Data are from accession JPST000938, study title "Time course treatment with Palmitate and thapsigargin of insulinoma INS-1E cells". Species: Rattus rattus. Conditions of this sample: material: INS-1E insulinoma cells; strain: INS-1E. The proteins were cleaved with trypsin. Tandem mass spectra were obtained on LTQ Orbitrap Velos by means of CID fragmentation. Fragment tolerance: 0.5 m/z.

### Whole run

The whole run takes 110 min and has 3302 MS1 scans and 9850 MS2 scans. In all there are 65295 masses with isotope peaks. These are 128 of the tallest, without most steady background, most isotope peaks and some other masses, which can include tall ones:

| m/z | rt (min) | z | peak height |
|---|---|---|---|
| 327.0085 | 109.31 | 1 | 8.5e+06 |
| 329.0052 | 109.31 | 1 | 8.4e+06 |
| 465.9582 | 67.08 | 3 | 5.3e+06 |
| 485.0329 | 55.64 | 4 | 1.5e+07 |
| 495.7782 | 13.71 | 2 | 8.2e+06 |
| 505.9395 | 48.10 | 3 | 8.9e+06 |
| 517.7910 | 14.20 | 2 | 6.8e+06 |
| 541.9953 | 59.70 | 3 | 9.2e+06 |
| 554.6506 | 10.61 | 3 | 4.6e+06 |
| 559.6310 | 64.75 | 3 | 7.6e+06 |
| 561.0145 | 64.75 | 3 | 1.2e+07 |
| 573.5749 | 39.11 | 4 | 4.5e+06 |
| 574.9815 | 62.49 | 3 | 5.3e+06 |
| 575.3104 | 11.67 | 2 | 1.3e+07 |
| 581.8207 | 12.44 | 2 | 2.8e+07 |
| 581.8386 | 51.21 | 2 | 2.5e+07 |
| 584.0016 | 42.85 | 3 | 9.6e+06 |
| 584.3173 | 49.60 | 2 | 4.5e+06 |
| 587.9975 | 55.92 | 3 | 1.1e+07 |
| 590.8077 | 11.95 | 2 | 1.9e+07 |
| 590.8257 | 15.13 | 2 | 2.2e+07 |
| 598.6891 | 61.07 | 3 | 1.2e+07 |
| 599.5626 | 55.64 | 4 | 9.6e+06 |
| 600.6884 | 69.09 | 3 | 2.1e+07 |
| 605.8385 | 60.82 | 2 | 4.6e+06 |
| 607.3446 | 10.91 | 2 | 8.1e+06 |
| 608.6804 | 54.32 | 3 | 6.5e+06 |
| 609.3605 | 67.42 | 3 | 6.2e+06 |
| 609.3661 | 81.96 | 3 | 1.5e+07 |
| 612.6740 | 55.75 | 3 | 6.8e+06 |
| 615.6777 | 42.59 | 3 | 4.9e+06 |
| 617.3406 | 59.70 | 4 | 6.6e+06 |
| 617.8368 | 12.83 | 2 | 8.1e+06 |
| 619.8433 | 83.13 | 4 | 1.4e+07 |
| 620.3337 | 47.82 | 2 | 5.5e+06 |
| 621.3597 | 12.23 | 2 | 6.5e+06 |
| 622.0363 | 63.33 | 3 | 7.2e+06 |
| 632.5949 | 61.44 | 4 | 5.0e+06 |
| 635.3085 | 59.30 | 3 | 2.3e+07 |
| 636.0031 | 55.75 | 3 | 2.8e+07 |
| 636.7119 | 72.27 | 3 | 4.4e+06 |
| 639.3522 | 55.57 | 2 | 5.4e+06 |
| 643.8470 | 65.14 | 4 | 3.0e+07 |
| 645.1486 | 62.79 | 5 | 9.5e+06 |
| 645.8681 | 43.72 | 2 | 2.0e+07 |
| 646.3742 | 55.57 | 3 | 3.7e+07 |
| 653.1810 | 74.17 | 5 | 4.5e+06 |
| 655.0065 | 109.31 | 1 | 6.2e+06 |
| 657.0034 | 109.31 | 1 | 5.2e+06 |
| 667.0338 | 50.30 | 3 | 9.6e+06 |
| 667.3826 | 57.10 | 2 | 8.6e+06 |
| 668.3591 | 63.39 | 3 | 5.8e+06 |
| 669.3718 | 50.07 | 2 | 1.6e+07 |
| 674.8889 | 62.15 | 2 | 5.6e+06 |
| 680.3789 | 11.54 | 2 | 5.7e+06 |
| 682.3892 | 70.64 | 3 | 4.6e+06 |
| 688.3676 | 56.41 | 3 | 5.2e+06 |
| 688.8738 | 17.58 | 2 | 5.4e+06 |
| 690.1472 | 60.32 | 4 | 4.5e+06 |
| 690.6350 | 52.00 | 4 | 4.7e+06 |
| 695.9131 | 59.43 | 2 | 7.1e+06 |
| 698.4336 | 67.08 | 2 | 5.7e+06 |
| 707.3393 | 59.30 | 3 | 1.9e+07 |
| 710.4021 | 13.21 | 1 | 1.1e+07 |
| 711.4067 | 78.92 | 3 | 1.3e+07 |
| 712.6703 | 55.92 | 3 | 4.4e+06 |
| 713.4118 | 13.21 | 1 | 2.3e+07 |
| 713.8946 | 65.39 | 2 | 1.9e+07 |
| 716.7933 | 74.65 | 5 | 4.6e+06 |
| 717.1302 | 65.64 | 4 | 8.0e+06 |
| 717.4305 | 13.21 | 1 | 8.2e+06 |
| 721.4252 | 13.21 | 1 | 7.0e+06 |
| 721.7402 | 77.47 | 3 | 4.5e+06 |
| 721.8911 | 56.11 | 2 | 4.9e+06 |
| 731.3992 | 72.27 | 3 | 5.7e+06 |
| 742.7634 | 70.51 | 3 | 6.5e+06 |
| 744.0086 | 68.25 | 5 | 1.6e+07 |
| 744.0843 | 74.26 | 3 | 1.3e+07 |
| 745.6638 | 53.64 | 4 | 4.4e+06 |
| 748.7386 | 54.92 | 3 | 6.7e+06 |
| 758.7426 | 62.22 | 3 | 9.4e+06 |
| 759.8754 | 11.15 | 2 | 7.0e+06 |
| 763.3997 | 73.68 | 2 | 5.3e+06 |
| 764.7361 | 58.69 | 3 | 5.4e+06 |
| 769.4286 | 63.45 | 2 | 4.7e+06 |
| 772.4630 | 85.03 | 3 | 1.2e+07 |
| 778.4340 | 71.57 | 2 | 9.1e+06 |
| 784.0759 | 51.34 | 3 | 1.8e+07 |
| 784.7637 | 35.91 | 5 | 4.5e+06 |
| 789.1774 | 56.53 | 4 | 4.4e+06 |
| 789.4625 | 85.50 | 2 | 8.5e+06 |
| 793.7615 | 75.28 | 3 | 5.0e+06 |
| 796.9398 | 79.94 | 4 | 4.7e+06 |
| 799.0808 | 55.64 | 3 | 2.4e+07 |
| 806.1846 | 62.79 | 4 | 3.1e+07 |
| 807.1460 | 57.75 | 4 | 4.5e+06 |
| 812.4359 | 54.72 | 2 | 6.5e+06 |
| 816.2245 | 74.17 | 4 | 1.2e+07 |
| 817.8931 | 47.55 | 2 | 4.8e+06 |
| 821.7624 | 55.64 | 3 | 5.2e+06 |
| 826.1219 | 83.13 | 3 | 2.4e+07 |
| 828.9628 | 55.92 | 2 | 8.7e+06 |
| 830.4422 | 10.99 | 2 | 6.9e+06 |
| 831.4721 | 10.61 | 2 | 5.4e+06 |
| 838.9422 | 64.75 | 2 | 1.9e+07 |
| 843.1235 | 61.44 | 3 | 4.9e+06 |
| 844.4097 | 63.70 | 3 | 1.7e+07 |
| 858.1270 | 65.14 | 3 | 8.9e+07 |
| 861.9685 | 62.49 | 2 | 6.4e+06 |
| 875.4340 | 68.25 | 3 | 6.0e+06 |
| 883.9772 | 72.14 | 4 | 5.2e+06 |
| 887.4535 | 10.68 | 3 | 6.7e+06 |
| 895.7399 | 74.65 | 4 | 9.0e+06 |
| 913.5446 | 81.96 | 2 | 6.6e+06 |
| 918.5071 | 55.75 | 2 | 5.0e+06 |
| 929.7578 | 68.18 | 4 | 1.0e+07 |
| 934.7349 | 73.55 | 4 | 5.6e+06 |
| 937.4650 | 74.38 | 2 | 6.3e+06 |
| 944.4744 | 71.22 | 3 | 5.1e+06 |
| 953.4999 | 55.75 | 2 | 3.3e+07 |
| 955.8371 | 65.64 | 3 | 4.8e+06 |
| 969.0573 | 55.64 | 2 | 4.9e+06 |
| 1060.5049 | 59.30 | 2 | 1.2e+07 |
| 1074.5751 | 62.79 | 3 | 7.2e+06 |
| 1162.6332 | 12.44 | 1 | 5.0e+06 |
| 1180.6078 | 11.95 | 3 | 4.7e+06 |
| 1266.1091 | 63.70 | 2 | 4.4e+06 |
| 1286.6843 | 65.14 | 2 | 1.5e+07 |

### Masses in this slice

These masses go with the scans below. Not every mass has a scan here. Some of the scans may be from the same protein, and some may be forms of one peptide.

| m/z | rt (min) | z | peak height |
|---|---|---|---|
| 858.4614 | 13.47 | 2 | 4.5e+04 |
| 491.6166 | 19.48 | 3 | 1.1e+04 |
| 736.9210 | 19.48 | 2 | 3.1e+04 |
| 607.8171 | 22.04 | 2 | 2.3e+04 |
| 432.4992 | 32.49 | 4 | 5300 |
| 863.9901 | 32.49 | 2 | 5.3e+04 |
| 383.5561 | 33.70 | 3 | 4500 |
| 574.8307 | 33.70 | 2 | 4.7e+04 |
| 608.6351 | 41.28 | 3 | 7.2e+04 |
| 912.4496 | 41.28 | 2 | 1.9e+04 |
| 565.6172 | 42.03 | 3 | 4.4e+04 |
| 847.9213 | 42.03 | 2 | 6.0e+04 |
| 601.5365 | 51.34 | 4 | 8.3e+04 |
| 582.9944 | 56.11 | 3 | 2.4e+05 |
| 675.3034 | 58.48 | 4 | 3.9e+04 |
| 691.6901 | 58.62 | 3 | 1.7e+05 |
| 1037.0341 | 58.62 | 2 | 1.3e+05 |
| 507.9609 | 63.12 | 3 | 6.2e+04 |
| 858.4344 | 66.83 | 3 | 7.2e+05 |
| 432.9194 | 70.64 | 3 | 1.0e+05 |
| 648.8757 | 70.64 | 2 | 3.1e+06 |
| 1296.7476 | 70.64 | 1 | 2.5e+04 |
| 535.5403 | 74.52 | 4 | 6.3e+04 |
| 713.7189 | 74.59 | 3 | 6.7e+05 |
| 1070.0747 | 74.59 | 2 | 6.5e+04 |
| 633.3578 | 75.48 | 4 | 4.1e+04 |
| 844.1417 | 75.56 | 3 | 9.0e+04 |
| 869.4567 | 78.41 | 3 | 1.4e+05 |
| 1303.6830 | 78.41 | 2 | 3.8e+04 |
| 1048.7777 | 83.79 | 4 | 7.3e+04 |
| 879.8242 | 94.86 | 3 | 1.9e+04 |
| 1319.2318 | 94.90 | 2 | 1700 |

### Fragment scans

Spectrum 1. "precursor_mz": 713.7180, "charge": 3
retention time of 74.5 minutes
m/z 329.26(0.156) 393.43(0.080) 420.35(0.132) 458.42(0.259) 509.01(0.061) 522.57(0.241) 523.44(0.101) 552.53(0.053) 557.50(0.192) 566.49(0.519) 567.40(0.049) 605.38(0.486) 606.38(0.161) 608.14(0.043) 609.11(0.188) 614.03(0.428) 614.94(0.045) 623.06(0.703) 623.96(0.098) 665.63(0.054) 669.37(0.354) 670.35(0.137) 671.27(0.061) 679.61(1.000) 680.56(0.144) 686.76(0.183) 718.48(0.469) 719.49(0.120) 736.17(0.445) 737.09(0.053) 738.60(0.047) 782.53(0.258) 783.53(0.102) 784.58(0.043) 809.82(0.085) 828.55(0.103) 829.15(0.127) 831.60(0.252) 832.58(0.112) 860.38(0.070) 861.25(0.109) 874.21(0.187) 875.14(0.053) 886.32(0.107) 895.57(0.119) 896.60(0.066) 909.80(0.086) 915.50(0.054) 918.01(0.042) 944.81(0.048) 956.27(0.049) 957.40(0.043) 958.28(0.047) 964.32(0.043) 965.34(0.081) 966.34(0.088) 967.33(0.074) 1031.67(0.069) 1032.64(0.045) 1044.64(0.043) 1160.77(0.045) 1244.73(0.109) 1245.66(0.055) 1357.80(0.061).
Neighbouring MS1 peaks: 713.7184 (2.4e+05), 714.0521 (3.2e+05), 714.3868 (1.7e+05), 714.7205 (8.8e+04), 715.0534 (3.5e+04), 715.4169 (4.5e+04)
Candidates: {"(itraq8)-DRPIEESLLLFEAM(ox)R": "99%"}
Assigned peaks: 420.35 b1, 458.42 b5^2+, 557.50 b7-H2O^2+, 566.49 b7^2+, 614.03 b8-H2O^2+, 623.06 b8^2+, 669.37 y5, 670.35 y5 isotope, 679.61 b9^2+, 736.17 b10^2+, 782.53 y6 or y13^2+, 809.82 b11^2+, 874.21 b12^2+, 895.57 y7, 896.60 y7 isotope, 909.80 b13^2+, 915.50 b5, 1044.64 b6, 1244.73 b8, 1245.66 b8 isotope, 1357.80 b9

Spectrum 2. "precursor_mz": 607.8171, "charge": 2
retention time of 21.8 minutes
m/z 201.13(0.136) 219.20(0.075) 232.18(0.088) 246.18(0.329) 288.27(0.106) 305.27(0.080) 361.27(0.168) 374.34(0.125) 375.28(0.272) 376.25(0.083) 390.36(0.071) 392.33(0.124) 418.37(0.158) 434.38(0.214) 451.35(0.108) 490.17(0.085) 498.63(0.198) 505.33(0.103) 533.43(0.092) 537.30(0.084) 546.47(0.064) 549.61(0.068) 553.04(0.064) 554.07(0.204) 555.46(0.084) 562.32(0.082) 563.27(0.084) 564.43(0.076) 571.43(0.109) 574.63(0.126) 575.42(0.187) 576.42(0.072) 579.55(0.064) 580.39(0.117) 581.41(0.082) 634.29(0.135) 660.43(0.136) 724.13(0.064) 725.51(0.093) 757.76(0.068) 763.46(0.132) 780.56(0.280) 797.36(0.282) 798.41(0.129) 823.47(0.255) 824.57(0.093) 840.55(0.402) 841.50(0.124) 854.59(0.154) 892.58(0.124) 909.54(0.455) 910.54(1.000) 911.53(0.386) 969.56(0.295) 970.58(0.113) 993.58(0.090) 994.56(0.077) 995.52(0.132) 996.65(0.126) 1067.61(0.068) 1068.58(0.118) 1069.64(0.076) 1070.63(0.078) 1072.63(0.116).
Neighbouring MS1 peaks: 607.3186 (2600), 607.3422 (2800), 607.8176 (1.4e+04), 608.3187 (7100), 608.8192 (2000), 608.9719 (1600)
Candidates: {"(itraq8)-SYGIDEAR": "65%"}
Assigned peaks: 246.18 y2, 375.28 y3, 376.25 y3 isotope, 392.33 b1, 490.17 y4, 537.30 b2-H2O, 555.46 b2, 660.43 y6, 725.51 b4, 823.47 y7, 824.57 y7 isotope, 840.55 b5, 841.50 b5 isotope, 969.56 b6, 970.58 b6 isotope

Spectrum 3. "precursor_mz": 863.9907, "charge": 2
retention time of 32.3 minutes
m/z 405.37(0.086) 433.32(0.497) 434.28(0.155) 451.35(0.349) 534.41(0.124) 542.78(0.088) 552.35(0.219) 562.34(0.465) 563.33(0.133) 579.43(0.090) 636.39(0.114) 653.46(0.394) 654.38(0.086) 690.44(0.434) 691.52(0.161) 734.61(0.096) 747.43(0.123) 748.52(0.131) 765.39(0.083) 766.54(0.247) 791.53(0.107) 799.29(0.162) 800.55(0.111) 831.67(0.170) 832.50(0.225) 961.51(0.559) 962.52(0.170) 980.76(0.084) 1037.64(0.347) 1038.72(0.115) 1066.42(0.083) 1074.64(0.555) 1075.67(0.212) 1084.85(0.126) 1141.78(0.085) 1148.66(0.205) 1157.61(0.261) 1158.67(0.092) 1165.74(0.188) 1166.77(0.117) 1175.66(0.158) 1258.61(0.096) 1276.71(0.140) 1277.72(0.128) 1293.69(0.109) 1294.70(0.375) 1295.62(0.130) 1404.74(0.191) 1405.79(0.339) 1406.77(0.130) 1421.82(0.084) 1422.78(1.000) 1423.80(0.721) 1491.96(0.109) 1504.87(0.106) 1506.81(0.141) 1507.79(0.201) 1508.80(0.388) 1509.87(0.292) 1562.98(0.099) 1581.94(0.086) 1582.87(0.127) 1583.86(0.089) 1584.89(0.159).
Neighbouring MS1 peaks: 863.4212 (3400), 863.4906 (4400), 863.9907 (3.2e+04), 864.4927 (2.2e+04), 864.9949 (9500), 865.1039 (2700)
Candidates: {"(itraq8)-QEQGDVLTTK(itraq8)": "99%"}
Assigned peaks: 405.37 a1, 433.32 b1, 451.35 y1, 534.41 a2 or y2-H2O, 552.35 y2, 562.34 b2, 563.33 b2 isotope, 636.39 y3-NH3, 653.46 y3, 654.38 y3 isotope, 690.44 b3, 691.52 b3 isotope, 747.43 b4, 748.52 y4-H2O, 766.54 y4, 961.51 b6, 962.52 b6 isotope, 980.76 y6, 1037.64 y7, 1038.72 y7 isotope, 1074.64 b7, 1075.67 b7 isotope, 1148.66 y8-NH3, 1157.61 b8-H2O, 1165.74 y8, 1166.77 y8 isotope, 1175.66 b8, 1258.61 b9-H2O, 1276.71 b9, 1294.70 y9, 1295.62 y9 isotope

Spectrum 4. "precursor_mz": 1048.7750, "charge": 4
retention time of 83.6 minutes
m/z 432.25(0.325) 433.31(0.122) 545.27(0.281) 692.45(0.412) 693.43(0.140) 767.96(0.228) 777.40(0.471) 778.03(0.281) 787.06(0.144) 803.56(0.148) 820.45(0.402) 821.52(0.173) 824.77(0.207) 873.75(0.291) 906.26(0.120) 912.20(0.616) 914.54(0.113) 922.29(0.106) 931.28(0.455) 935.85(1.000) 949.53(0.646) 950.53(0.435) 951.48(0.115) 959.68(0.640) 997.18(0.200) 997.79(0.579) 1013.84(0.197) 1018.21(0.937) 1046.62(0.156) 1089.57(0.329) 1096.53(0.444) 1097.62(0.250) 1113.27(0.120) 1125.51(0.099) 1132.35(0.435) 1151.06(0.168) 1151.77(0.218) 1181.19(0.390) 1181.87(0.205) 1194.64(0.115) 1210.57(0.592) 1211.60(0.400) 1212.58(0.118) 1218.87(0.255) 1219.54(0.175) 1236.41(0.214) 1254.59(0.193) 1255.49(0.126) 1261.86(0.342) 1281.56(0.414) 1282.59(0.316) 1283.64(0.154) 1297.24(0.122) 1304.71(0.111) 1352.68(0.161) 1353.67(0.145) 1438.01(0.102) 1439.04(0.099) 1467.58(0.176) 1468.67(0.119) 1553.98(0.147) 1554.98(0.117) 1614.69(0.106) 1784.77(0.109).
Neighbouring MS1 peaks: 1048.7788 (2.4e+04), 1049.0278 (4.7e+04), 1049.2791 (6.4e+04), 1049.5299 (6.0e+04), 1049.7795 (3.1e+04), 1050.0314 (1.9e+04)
Candidates: {"(itraq8)-QVLK(itraq8)FTLDC(cam)THP(ox)VEDGIM(ox)DAANFEQFLQER": "35%", "(itraq8)-QVLK(itraq8)FTLDC(cam)TH(ox)PVEDGIM(ox)DAANFEQFLQER": "35%"}
Same sequence; the site is what is uncertain.
Assigned peaks for the first candidate: 432.25 y3, 545.27 y4, 692.45 y5, 693.43 y5 isotope, 777.40 b8^2+, 820.45 y6, 821.52 y6 isotope, 949.53 y7, 1096.53 y8, 1097.62 y8 isotope, 1210.57 y9, 1211.60 y9 isotope, 1281.56 y10, 1282.59 y10 isotope, 1297.24 b28^3+, 1352.68 y11, 1353.67 y11 isotope, 1467.58 y12, 1468.67 y12 isotope, 1553.98 b8, 1554.98 b8 isotope, 1614.69 y13, 1784.77 y15

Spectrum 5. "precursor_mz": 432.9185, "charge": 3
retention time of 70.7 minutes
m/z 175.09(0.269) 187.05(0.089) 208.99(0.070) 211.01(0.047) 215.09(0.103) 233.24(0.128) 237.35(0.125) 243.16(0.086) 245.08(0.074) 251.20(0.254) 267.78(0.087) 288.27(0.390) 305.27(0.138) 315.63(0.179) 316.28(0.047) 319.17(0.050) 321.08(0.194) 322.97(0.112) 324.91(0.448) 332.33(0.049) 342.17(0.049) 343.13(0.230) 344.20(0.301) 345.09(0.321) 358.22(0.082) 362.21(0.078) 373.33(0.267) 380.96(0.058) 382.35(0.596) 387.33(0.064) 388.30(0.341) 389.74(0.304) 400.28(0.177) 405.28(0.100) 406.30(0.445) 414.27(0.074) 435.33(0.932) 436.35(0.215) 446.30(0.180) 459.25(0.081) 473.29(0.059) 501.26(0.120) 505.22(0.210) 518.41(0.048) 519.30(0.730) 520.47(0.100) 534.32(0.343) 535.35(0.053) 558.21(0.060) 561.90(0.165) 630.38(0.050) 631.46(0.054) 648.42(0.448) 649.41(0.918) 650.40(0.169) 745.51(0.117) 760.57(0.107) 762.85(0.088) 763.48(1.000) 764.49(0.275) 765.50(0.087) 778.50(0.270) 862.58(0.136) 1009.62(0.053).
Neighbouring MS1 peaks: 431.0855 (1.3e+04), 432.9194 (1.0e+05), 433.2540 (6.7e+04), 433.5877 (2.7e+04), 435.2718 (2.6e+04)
Candidates: {"(itraq8)-TLEDVFLR": "99%"}
Assigned peaks: 175.09 y1, 267.78 y4^2+, 288.27 y2, 316.28 y5-H2O^2+, 324.91 b3^2+ or y5^2+, 373.33 b4-H2O^2+, 382.35 b4^2+, 389.74 y6^2+, 406.30 b1, 435.33 y3, 436.35 y3 isotope, 446.30 y7^2+, 505.22 b6^2+, 519.30 b2, 520.47 b2 isotope, 534.32 y4, 535.35 y4 isotope, 561.90 b7^2+, 630.38 b3-H2O, 648.42 b3, 649.41 y5, 650.40 y5 isotope, 763.48 b4, 764.49 b4 isotope, 778.50 y6, 862.58 b5, 1009.62 b6

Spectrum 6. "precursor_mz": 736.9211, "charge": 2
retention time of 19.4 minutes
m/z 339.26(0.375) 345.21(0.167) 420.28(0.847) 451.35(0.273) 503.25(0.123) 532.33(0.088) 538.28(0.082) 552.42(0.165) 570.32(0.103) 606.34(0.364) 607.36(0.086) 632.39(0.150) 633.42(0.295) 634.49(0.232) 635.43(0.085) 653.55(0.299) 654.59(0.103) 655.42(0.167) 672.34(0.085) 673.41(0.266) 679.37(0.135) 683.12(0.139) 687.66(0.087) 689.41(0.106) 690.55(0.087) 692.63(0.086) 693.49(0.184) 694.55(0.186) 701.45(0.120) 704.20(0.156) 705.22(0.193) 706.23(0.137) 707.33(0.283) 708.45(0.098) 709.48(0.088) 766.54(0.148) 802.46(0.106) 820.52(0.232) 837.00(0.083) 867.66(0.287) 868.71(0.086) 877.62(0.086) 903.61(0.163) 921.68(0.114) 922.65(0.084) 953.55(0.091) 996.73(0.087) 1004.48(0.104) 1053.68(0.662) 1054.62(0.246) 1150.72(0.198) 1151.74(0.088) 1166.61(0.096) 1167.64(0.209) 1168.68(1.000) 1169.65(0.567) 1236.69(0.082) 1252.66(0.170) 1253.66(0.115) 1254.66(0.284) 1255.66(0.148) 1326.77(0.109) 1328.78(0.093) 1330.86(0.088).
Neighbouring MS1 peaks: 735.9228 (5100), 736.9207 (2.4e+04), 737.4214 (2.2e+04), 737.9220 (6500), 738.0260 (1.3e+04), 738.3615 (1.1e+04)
Candidates: {"(itraq8)-DGETLTTK(itraq8)": "99%"}
Assigned peaks: 420.28 b1, 451.35 y1, 552.42 y2, 606.34 b3, 607.36 b3 isotope, 653.55 y3, 654.59 y3 isotope, 679.37 a4, 689.41 b4-H2O, 707.33 b4, 708.45 b4 isotope, 766.54 y4, 802.46 b5-H2O, 820.52 b5, 867.66 y5, 868.71 y5 isotope, 903.61 b6-H2O, 921.68 b6, 922.65 b6 isotope, 996.73 y6, 1004.48 b7-H2O, 1053.68 y7, 1054.62 y7 isotope

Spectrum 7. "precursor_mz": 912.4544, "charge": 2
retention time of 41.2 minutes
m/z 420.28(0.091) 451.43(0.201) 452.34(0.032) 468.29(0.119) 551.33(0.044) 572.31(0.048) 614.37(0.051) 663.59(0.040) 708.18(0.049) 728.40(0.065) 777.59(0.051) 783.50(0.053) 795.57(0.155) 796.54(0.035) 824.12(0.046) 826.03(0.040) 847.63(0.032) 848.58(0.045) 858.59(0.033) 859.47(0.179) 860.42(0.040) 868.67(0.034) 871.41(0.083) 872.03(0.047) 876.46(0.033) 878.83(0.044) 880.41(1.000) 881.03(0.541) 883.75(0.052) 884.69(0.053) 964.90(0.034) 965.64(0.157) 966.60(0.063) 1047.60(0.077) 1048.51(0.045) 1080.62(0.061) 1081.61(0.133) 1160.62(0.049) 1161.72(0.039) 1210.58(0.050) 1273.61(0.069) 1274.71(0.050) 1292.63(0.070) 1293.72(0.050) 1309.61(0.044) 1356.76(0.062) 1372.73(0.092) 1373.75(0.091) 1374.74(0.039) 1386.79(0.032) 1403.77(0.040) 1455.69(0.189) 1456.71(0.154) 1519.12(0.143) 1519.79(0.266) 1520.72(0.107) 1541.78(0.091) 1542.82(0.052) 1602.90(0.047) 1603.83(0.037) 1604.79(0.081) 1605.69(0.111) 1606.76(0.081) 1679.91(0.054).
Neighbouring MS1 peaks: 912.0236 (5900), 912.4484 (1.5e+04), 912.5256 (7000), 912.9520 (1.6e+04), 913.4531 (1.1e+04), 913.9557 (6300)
Candidates: {"(itraq8)-YM(ox)EDSTYYK(itraq8)": "90%"}
Assigned peaks: 451.43 y1, 452.34 y1 isotope, 468.29 b1, 614.37 y2, 777.59 y3, 859.47 b4, 860.42 b4 isotope, 965.64 y5, 966.60 y5 isotope, 1047.60 b6, 1048.51 b6 isotope, 1080.62 y6, 1210.58 b7, 1356.76 y8

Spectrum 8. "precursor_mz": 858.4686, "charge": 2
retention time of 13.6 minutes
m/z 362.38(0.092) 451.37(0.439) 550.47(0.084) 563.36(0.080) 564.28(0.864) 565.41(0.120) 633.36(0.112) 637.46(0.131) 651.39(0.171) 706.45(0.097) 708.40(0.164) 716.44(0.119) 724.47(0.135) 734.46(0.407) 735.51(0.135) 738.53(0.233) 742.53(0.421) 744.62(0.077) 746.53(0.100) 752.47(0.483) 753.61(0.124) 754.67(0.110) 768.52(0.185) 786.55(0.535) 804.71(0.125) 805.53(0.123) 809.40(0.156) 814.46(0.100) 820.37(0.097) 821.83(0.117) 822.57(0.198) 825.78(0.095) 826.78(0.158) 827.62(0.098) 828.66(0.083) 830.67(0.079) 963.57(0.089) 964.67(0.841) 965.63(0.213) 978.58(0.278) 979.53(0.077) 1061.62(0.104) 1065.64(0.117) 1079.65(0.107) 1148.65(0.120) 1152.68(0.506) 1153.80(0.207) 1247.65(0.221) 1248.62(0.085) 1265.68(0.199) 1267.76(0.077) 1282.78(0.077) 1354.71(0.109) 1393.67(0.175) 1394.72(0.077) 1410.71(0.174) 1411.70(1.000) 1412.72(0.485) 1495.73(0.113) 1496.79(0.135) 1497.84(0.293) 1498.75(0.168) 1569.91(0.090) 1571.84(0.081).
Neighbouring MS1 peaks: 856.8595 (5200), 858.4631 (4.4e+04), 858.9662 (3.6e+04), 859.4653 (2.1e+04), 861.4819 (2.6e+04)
Candidates: {"(itraq8)-GSDSTPETSVK(itraq8)": "99%"}
Assigned peaks: 362.38 b1, 451.37 y1, 550.47 y2, 564.28 b3, 565.41 b3 isotope, 633.36 b4-H2O, 637.46 y3, 651.39 b4, 724.47 a5, 734.46 b5-H2O, 735.51 b5-H2O isotope, 738.53 y4, 752.47 b5, 753.61 b5 isotope, 964.67 y6, 965.63 y6 isotope, 978.58 b7, 979.53 b7 isotope, 1061.62 b8-H2O, 1065.64 y7, 1079.65 b8, 1148.65 b9-H2O, 1152.68 y8, 1153.80 y8 isotope, 1247.65 b10-H2O, 1248.62 b10-H2O isotope, 1265.68 b10, 1267.76 y9, 1354.71 y10

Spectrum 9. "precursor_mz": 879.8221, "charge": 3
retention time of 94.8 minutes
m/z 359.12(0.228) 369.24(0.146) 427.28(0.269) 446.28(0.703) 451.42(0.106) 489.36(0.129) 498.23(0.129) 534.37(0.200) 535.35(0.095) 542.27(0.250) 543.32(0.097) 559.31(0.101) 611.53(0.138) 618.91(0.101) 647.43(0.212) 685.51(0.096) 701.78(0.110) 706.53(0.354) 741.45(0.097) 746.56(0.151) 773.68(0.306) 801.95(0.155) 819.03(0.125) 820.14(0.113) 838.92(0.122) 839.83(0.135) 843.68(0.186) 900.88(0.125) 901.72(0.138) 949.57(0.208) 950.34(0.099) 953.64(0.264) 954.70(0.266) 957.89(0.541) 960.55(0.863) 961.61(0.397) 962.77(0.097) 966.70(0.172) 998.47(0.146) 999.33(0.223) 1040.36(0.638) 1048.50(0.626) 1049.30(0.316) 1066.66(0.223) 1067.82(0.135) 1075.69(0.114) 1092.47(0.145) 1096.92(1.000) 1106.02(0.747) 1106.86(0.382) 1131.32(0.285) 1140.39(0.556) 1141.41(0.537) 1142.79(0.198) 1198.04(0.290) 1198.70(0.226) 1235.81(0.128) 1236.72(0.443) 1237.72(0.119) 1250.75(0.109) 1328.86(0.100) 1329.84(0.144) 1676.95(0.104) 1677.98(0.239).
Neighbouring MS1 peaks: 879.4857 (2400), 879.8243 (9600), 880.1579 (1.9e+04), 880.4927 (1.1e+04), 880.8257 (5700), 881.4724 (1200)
Candidates: {"(itraq8)-ALPVFEQFPLVDGTLFLSPSR": "99%"}
Assigned peaks: 359.12 y3, 446.28 y4, 489.36 b2, 559.31 y5, 618.91 b8^2+, 685.51 b4, 701.78 y13^2+, 706.53 y6, 773.68 b11^2+, 838.92 y15^2+, 957.89 b15-H2O^2+, 960.55 y9-NH3, 966.70 b15^2+, 1040.36 b16^2+, 1092.47 y10, 1096.92 b17^2+, 1140.39 b18^2+, 1236.72 b8, 1237.72 b8 isotope, 1676.95 y15

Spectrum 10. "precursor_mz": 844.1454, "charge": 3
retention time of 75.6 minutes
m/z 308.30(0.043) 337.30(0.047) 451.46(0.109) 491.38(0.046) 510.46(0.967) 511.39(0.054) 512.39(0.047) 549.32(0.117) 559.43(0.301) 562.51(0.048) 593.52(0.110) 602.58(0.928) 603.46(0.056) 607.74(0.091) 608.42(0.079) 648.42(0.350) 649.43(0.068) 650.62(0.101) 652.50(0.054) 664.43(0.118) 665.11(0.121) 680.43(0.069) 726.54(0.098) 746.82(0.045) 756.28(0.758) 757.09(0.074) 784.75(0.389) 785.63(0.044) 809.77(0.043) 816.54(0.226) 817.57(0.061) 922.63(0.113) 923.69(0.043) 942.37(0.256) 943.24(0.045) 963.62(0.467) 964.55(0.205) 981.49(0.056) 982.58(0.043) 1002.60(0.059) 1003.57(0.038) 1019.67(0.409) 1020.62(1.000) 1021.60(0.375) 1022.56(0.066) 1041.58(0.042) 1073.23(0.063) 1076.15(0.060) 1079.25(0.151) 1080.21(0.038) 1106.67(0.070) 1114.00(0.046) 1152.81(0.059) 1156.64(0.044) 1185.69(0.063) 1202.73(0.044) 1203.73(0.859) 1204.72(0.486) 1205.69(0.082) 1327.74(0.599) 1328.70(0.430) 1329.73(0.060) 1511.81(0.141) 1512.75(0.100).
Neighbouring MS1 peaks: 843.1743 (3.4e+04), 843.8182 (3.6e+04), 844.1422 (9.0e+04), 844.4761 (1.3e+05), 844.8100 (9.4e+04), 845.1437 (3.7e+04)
Candidates: {"(itraq8)-EDVPAFGPPLPSPPVFQK(itraq8)": "99%"}
Assigned peaks: 451.46 y1, 510.46 y6^2+, 549.32 b2, 559.43 b8^2+, 602.58 y8^2+, 607.74 b9^2+, 648.42 b3, 649.43 b3 isotope, 664.43 b10^2+, 726.54 y3, 756.28 y11^2+ or b12^2+, 784.75 y12^2+, 816.54 b5, 817.57 b5 isotope, 922.63 y5, 923.69 y5 isotope, 942.37 y15^2+, 963.62 b6, 964.55 b6 isotope, 1019.67 y6, 1020.62 b7, 1021.60 b7 isotope, 1106.67 y7, 1185.69 y8-H2O, 1203.73 y8, 1204.72 y8 isotope, 1327.74 b10, 1328.70 b10 isotope, 1511.81 b12, 1512.75 b12 isotope

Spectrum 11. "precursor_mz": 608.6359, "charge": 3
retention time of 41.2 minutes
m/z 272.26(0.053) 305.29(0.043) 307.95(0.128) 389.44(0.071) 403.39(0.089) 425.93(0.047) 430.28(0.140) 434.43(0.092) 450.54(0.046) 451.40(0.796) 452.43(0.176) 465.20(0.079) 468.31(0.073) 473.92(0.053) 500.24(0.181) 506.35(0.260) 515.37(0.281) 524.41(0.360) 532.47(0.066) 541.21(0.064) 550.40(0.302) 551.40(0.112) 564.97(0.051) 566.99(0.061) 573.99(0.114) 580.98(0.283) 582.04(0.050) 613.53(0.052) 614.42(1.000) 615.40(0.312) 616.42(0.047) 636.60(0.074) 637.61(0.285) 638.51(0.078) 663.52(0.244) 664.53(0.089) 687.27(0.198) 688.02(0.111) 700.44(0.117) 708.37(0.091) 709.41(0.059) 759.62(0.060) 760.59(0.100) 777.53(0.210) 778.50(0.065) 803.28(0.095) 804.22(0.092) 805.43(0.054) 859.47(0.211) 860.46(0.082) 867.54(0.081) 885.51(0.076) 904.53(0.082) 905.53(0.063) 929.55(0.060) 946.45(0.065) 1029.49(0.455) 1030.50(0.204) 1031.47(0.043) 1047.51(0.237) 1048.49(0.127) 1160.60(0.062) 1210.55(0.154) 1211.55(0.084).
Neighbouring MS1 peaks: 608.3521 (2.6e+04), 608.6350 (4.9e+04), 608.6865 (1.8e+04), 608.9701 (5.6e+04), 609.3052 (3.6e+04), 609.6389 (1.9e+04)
The same neutral mass as scan 7, at another charge and at about the same time. Shared peaks include scan 7's b1, b4, b6, b7, y1, y2 and y3.
Candidates: {"(itraq8)-YM(ox)EDSTYYK(itraq8)": "99%"}
Assigned peaks: 307.95 y2^2+, 389.44 y3^2+, 430.28 b4^2+, 434.43 y1-NH3, 451.40 y1, 452.43 y1 isotope, 468.31 b1, 473.92 b5^2+, 515.37 b6-H2O^2+, 524.41 b6^2+, 614.42 y2, 687.27 b8^2+, 760.59 y3-NH3, 777.53 y3, 778.50 y3 isotope, 859.47 b4, 860.46 b4 isotope, 946.45 b5, 1029.49 b6-H2O, 1030.50 b6-H2O isotope, 1047.51 b6, 1048.49 b6 isotope, 1210.55 b7, 1211.55 b7 isotope

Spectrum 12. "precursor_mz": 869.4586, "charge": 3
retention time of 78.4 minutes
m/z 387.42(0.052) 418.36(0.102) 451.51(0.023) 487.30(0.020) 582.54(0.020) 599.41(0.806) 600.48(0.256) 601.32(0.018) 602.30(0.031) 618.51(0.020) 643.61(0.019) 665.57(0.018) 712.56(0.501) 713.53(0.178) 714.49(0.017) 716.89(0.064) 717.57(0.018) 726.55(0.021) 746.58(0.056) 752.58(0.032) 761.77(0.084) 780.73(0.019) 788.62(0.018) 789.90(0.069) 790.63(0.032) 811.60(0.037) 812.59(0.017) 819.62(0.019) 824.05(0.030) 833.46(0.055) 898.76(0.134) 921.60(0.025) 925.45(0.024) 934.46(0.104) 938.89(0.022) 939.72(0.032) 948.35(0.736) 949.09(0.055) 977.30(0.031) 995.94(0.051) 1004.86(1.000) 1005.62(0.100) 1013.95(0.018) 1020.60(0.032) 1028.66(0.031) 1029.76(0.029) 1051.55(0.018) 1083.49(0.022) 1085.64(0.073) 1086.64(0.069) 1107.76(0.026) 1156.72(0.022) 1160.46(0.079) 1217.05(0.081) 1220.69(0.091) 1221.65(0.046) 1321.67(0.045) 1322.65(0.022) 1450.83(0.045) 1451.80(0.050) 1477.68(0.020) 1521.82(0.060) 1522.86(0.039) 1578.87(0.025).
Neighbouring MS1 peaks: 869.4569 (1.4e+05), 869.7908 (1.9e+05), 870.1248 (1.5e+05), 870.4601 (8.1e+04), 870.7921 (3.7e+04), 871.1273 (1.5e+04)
Candidates: {"(itraq8)-LSLQNC(cam)SLTEAGC(cam)GVLPDVLR": "99%"}
Assigned peaks: 387.42 y3, 418.36 b1, 487.30 b2-H2O, 599.41 y5, 618.51 b3, 712.56 y6, 713.53 y6 isotope, 716.89 b10-H2O^2+, 746.58 b4, 752.58 b11-H2O^2+, 761.77 b11^2+, 789.90 b12^2+, 811.60 y7, 812.59 y7 isotope, 898.76 b14^2+, 948.35 b15^2+, 1004.86 b16^2+, 1020.60 b6, 1028.66 y9, 1085.64 y10, 1107.76 b7, 1156.72 y11, 1217.05 b20^2+, 1220.69 b8, 1221.65 b8 isotope, 1321.67 b9, 1322.65 b9 isotope, 1450.83 b10, 1451.80 b10 isotope, 1521.82 b11, 1522.86 b11 isotope, 1578.87 b12

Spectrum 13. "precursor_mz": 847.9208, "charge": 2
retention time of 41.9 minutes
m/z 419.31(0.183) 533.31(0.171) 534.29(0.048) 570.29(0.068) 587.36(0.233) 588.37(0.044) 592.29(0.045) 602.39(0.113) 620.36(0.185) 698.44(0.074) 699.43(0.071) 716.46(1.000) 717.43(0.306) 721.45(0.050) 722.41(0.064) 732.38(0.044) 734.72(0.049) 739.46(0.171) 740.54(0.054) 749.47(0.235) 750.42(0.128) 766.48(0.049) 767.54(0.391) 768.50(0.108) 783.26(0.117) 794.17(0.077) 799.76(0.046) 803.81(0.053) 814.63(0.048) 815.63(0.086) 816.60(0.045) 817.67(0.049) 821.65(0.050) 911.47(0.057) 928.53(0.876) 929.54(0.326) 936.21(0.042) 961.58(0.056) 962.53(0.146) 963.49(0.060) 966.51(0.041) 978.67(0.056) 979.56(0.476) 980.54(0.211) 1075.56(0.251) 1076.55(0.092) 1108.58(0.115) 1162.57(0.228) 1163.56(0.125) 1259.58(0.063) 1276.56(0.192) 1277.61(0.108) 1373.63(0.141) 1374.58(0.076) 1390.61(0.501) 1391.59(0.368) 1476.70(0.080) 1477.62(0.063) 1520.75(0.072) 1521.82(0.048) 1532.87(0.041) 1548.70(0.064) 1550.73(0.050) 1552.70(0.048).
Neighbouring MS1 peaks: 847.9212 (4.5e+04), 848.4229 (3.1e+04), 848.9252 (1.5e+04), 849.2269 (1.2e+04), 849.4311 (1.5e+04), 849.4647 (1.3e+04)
Candidates: {"(itraq8)-NNSFPDENNIAR": "99%"}
Assigned peaks: 419.31 b1, 533.31 b2, 534.29 b2 isotope, 570.29 y5-NH3, 587.36 y5, 588.37 y5 isotope, 592.29 a3, 602.39 b3-H2O, 620.36 b3, 698.44 y6-H2O, 716.46 y6, 717.43 y6 isotope, 739.46 a4, 749.47 b4-H2O, 767.54 b4, 768.50 b4 isotope, 911.47 y8-NH3, 928.53 y8, 929.54 y8 isotope, 961.58 b6-H2O, 962.53 b6-NH3, 963.49 b6-NH3 isotope, 979.56 b6, 980.54 b6 isotope, 1075.56 y9, 1076.55 y9 isotope, 1108.58 b7, 1162.57 y10, 1163.56 y10 isotope, 1259.58 y11-NH3, 1276.56 y11, 1277.61 y11 isotope, 1520.75 b11, 1521.82 b11 isotope

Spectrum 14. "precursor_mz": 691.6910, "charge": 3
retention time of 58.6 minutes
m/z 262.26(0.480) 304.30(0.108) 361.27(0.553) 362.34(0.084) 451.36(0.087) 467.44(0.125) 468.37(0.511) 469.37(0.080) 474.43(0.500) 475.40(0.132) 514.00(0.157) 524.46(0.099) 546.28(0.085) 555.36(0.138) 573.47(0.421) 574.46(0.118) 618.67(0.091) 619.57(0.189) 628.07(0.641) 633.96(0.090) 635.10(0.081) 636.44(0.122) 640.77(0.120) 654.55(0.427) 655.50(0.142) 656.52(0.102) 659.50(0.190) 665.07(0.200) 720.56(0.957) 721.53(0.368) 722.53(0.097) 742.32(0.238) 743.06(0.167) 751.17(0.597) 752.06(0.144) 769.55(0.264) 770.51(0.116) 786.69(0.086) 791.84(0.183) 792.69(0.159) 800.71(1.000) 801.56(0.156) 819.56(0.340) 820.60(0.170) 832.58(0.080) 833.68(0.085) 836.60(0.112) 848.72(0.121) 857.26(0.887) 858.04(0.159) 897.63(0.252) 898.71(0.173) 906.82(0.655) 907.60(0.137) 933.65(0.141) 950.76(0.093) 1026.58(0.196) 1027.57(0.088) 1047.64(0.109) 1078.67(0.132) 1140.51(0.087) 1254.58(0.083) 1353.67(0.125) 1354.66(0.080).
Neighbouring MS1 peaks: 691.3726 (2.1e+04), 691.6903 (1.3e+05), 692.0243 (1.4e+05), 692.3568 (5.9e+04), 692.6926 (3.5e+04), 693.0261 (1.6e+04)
Candidates: {"(itraq8)-YSVDQENNVM(ox)VLVSR": "99%"}
Assigned peaks: 262.26 y2, 361.27 y3, 362.34 y3 isotope, 467.44 y8^2+, 468.37 b1, 469.37 b1 isotope, 474.43 y4, 475.40 y4 isotope, 524.46 y9^2+, 555.36 b2, 573.47 y5, 574.46 y5 isotope, 628.07 b8^2+, 636.44 b3-H2O, 654.55 b3, 655.50 b3 isotope, 720.56 y6, 721.53 y6 isotope, 751.17 b10^2+, 769.55 b4, 770.51 b4 isotope, 800.71 b11^2+, 819.56 y7, 820.60 y7 isotope, 857.26 b12^2+, 897.63 b5 or b13-H2O^2+, 906.82 b13^2+, 933.65 y8, 1026.58 b6, 1027.57 b6 isotope, 1047.64 y9, 1140.51 b7, 1254.58 b8, 1353.67 b9, 1354.66 b9 isotope

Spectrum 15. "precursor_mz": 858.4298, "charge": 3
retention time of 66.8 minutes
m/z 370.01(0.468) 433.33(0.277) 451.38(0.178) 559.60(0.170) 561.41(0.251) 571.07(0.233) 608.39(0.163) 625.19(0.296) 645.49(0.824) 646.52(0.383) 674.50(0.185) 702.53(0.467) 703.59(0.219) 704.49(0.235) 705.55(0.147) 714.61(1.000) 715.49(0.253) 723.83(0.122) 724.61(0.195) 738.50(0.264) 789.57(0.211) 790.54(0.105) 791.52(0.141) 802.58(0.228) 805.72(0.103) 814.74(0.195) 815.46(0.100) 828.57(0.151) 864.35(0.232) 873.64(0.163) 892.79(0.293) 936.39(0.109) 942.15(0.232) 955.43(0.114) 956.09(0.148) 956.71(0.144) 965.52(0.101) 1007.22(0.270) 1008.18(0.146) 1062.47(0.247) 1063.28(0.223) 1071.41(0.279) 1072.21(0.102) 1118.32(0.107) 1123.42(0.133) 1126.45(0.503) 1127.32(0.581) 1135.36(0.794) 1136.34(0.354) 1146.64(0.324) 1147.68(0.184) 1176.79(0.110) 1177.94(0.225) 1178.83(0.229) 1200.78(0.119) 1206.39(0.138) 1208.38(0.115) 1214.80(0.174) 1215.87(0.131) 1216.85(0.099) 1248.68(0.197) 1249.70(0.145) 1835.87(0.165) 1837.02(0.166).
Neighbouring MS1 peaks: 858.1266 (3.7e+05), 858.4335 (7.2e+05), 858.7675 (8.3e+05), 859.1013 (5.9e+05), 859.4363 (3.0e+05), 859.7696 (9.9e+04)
Candidates: {"(itraq8)-QQLQATGDASESAEDIFFRR": "90%"}
Assigned peaks: 370.01 y5^2+, 433.33 b1, 561.41 b2, 571.07 y9^2+, 608.39 y4-NH3, 674.50 b3, 714.61 y12^2+, 738.50 y5, 791.52 y14-H2O^2+, 802.58 b4, 873.64 b5, 965.52 y7-NH3, 1007.22 y18^2+, 1071.41 y19^2+, 1146.64 b8, 1147.68 b8 isotope, 1835.87 b15, 1837.02 b15 isotope

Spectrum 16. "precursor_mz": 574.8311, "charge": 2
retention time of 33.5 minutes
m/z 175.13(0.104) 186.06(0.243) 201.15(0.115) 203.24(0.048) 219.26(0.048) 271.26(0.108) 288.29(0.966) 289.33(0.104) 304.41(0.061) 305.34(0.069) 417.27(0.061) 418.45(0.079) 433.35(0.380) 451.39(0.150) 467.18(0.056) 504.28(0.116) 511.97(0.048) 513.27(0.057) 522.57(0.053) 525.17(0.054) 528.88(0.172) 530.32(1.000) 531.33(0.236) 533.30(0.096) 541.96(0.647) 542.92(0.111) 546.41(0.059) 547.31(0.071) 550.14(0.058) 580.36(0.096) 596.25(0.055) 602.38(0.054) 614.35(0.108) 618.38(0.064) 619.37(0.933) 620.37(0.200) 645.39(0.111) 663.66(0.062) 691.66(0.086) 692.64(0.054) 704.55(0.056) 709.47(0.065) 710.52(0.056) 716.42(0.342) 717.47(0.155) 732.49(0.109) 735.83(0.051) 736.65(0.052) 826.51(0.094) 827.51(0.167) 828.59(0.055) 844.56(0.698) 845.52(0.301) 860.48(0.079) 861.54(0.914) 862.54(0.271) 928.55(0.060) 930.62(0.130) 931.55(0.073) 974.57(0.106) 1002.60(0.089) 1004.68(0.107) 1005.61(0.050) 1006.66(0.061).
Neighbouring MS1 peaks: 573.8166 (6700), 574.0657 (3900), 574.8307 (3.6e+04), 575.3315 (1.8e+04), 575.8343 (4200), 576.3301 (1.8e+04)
Candidates: {"(itraq8)-QADIEIR": "85%"}
Assigned peaks: 175.13 y1, 271.26 y2-NH3, 288.29 y2, 417.27 y3, 433.35 b1, 504.28 b2, 513.27 y4-NH3, 530.32 y4, 531.33 y4 isotope, 602.38 b3-NH3, 619.37 b3, 620.37 b3 isotope, 645.39 y5, 704.55 a4, 716.42 y6, 717.47 y6 isotope, 732.49 b4, 861.54 b5, 862.54 b5 isotope, 974.57 b6

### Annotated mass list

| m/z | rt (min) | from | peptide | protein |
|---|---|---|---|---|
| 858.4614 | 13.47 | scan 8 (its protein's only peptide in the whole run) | (itraq8)-GSDSTPETSVK(itraq8) | Zfr2 (rests on one peptide) |
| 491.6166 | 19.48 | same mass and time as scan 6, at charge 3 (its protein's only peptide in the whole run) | (itraq8)-DGETLTTK(itraq8) | Fdx1 (rests on one peptide) |
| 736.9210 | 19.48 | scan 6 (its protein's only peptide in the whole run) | (itraq8)-DGETLTTK(itraq8) | Fdx1 (rests on one peptide) |
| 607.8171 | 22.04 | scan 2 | (itraq8)-SYGIDEAR (uncertain) | Ptk2, if the peptide is right |
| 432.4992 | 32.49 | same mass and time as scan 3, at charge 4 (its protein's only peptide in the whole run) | (itraq8)-QEQGDVLTTK(itraq8) | Sorcs2 (rests on one peptide) |
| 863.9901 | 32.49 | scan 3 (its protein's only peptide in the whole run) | (itraq8)-QEQGDVLTTK(itraq8) | Sorcs2 (rests on one peptide) |
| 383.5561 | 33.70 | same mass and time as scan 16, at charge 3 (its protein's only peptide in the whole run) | (itraq8)-QADIEIR | Kansl1 (rests on one peptide) |
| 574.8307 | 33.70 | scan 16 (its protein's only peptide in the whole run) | (itraq8)-QADIEIR | Kansl1 (rests on one peptide) |
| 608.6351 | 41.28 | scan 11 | (itraq8)-YM(ox)EDSTYYK(itraq8) | Ptk2 |
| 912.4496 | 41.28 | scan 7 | (itraq8)-YM(ox)EDSTYYK(itraq8) | Ptk2 |
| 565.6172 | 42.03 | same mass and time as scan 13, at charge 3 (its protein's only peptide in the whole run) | (itraq8)-NNSFPDENNIAR | Evi5 (rests on one peptide) |
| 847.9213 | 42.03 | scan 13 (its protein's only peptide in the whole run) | (itraq8)-NNSFPDENNIAR | Evi5 (rests on one peptide) |
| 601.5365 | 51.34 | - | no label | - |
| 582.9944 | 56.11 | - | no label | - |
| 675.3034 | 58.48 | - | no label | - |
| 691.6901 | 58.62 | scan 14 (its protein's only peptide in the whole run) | (itraq8)-YSVDQENNVM(ox)VLVSR | Stard7 (rests on one peptide) |
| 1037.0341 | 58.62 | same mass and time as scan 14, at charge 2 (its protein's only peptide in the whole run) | (itraq8)-YSVDQENNVM(ox)VLVSR | Stard7 (rests on one peptide) |
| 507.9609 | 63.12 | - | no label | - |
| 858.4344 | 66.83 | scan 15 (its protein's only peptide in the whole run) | (itraq8)-QQLQATGDASESAEDIFFRR | Cactin (rests on one peptide) |
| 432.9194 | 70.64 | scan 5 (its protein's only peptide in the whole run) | (itraq8)-TLEDVFLR | Mrps24 (rests on one peptide) |
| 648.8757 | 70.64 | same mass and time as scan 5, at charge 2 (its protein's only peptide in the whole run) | (itraq8)-TLEDVFLR | Mrps24 (rests on one peptide) |
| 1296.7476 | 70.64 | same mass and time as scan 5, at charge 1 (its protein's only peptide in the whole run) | (itraq8)-TLEDVFLR | Mrps24 (rests on one peptide) |
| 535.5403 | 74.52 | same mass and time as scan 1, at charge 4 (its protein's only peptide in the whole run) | (itraq8)-DRPIEESLLLFEAM(ox)R | Qars1 (rests on one peptide) |
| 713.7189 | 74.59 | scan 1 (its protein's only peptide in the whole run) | (itraq8)-DRPIEESLLLFEAM(ox)R | Qars1 (rests on one peptide) |
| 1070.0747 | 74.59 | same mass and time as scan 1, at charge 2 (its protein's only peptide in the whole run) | (itraq8)-DRPIEESLLLFEAM(ox)R | Qars1 (rests on one peptide) |
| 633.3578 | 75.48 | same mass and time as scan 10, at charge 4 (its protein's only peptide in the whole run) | (itraq8)-EDVPAFGPPLPSPPVFQK(itraq8) | Rap1gap2 (rests on one peptide) |
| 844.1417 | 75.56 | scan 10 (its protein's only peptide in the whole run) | (itraq8)-EDVPAFGPPLPSPPVFQK(itraq8) | Rap1gap2 (rests on one peptide) |
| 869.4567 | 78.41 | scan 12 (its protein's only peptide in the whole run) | (itraq8)-LSLQNC(cam)SLTEAGC(cam)GVLPDVLR | Rnh1 (rests on one peptide) |
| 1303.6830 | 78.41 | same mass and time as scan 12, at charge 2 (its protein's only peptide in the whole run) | (itraq8)-LSLQNC(cam)SLTEAGC(cam)GVLPDVLR | Rnh1 (rests on one peptide) |
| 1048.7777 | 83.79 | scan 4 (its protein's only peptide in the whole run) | (itraq8)-QVLK(itraq8)FTLDC(cam)THP(ox)VEDGIM(ox)DAANFEQFLQER (only a guess) | Rpl22, if the peptide is right (rests on one peptide) |
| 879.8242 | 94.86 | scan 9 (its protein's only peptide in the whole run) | (itraq8)-ALPVFEQFPLVDGTLFLSPSR | Heca (rests on one peptide) |
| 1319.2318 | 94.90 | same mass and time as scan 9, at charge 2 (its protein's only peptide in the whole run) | (itraq8)-ALPVFEQFPLVDGTLFLSPSR | Heca (rests on one peptide) |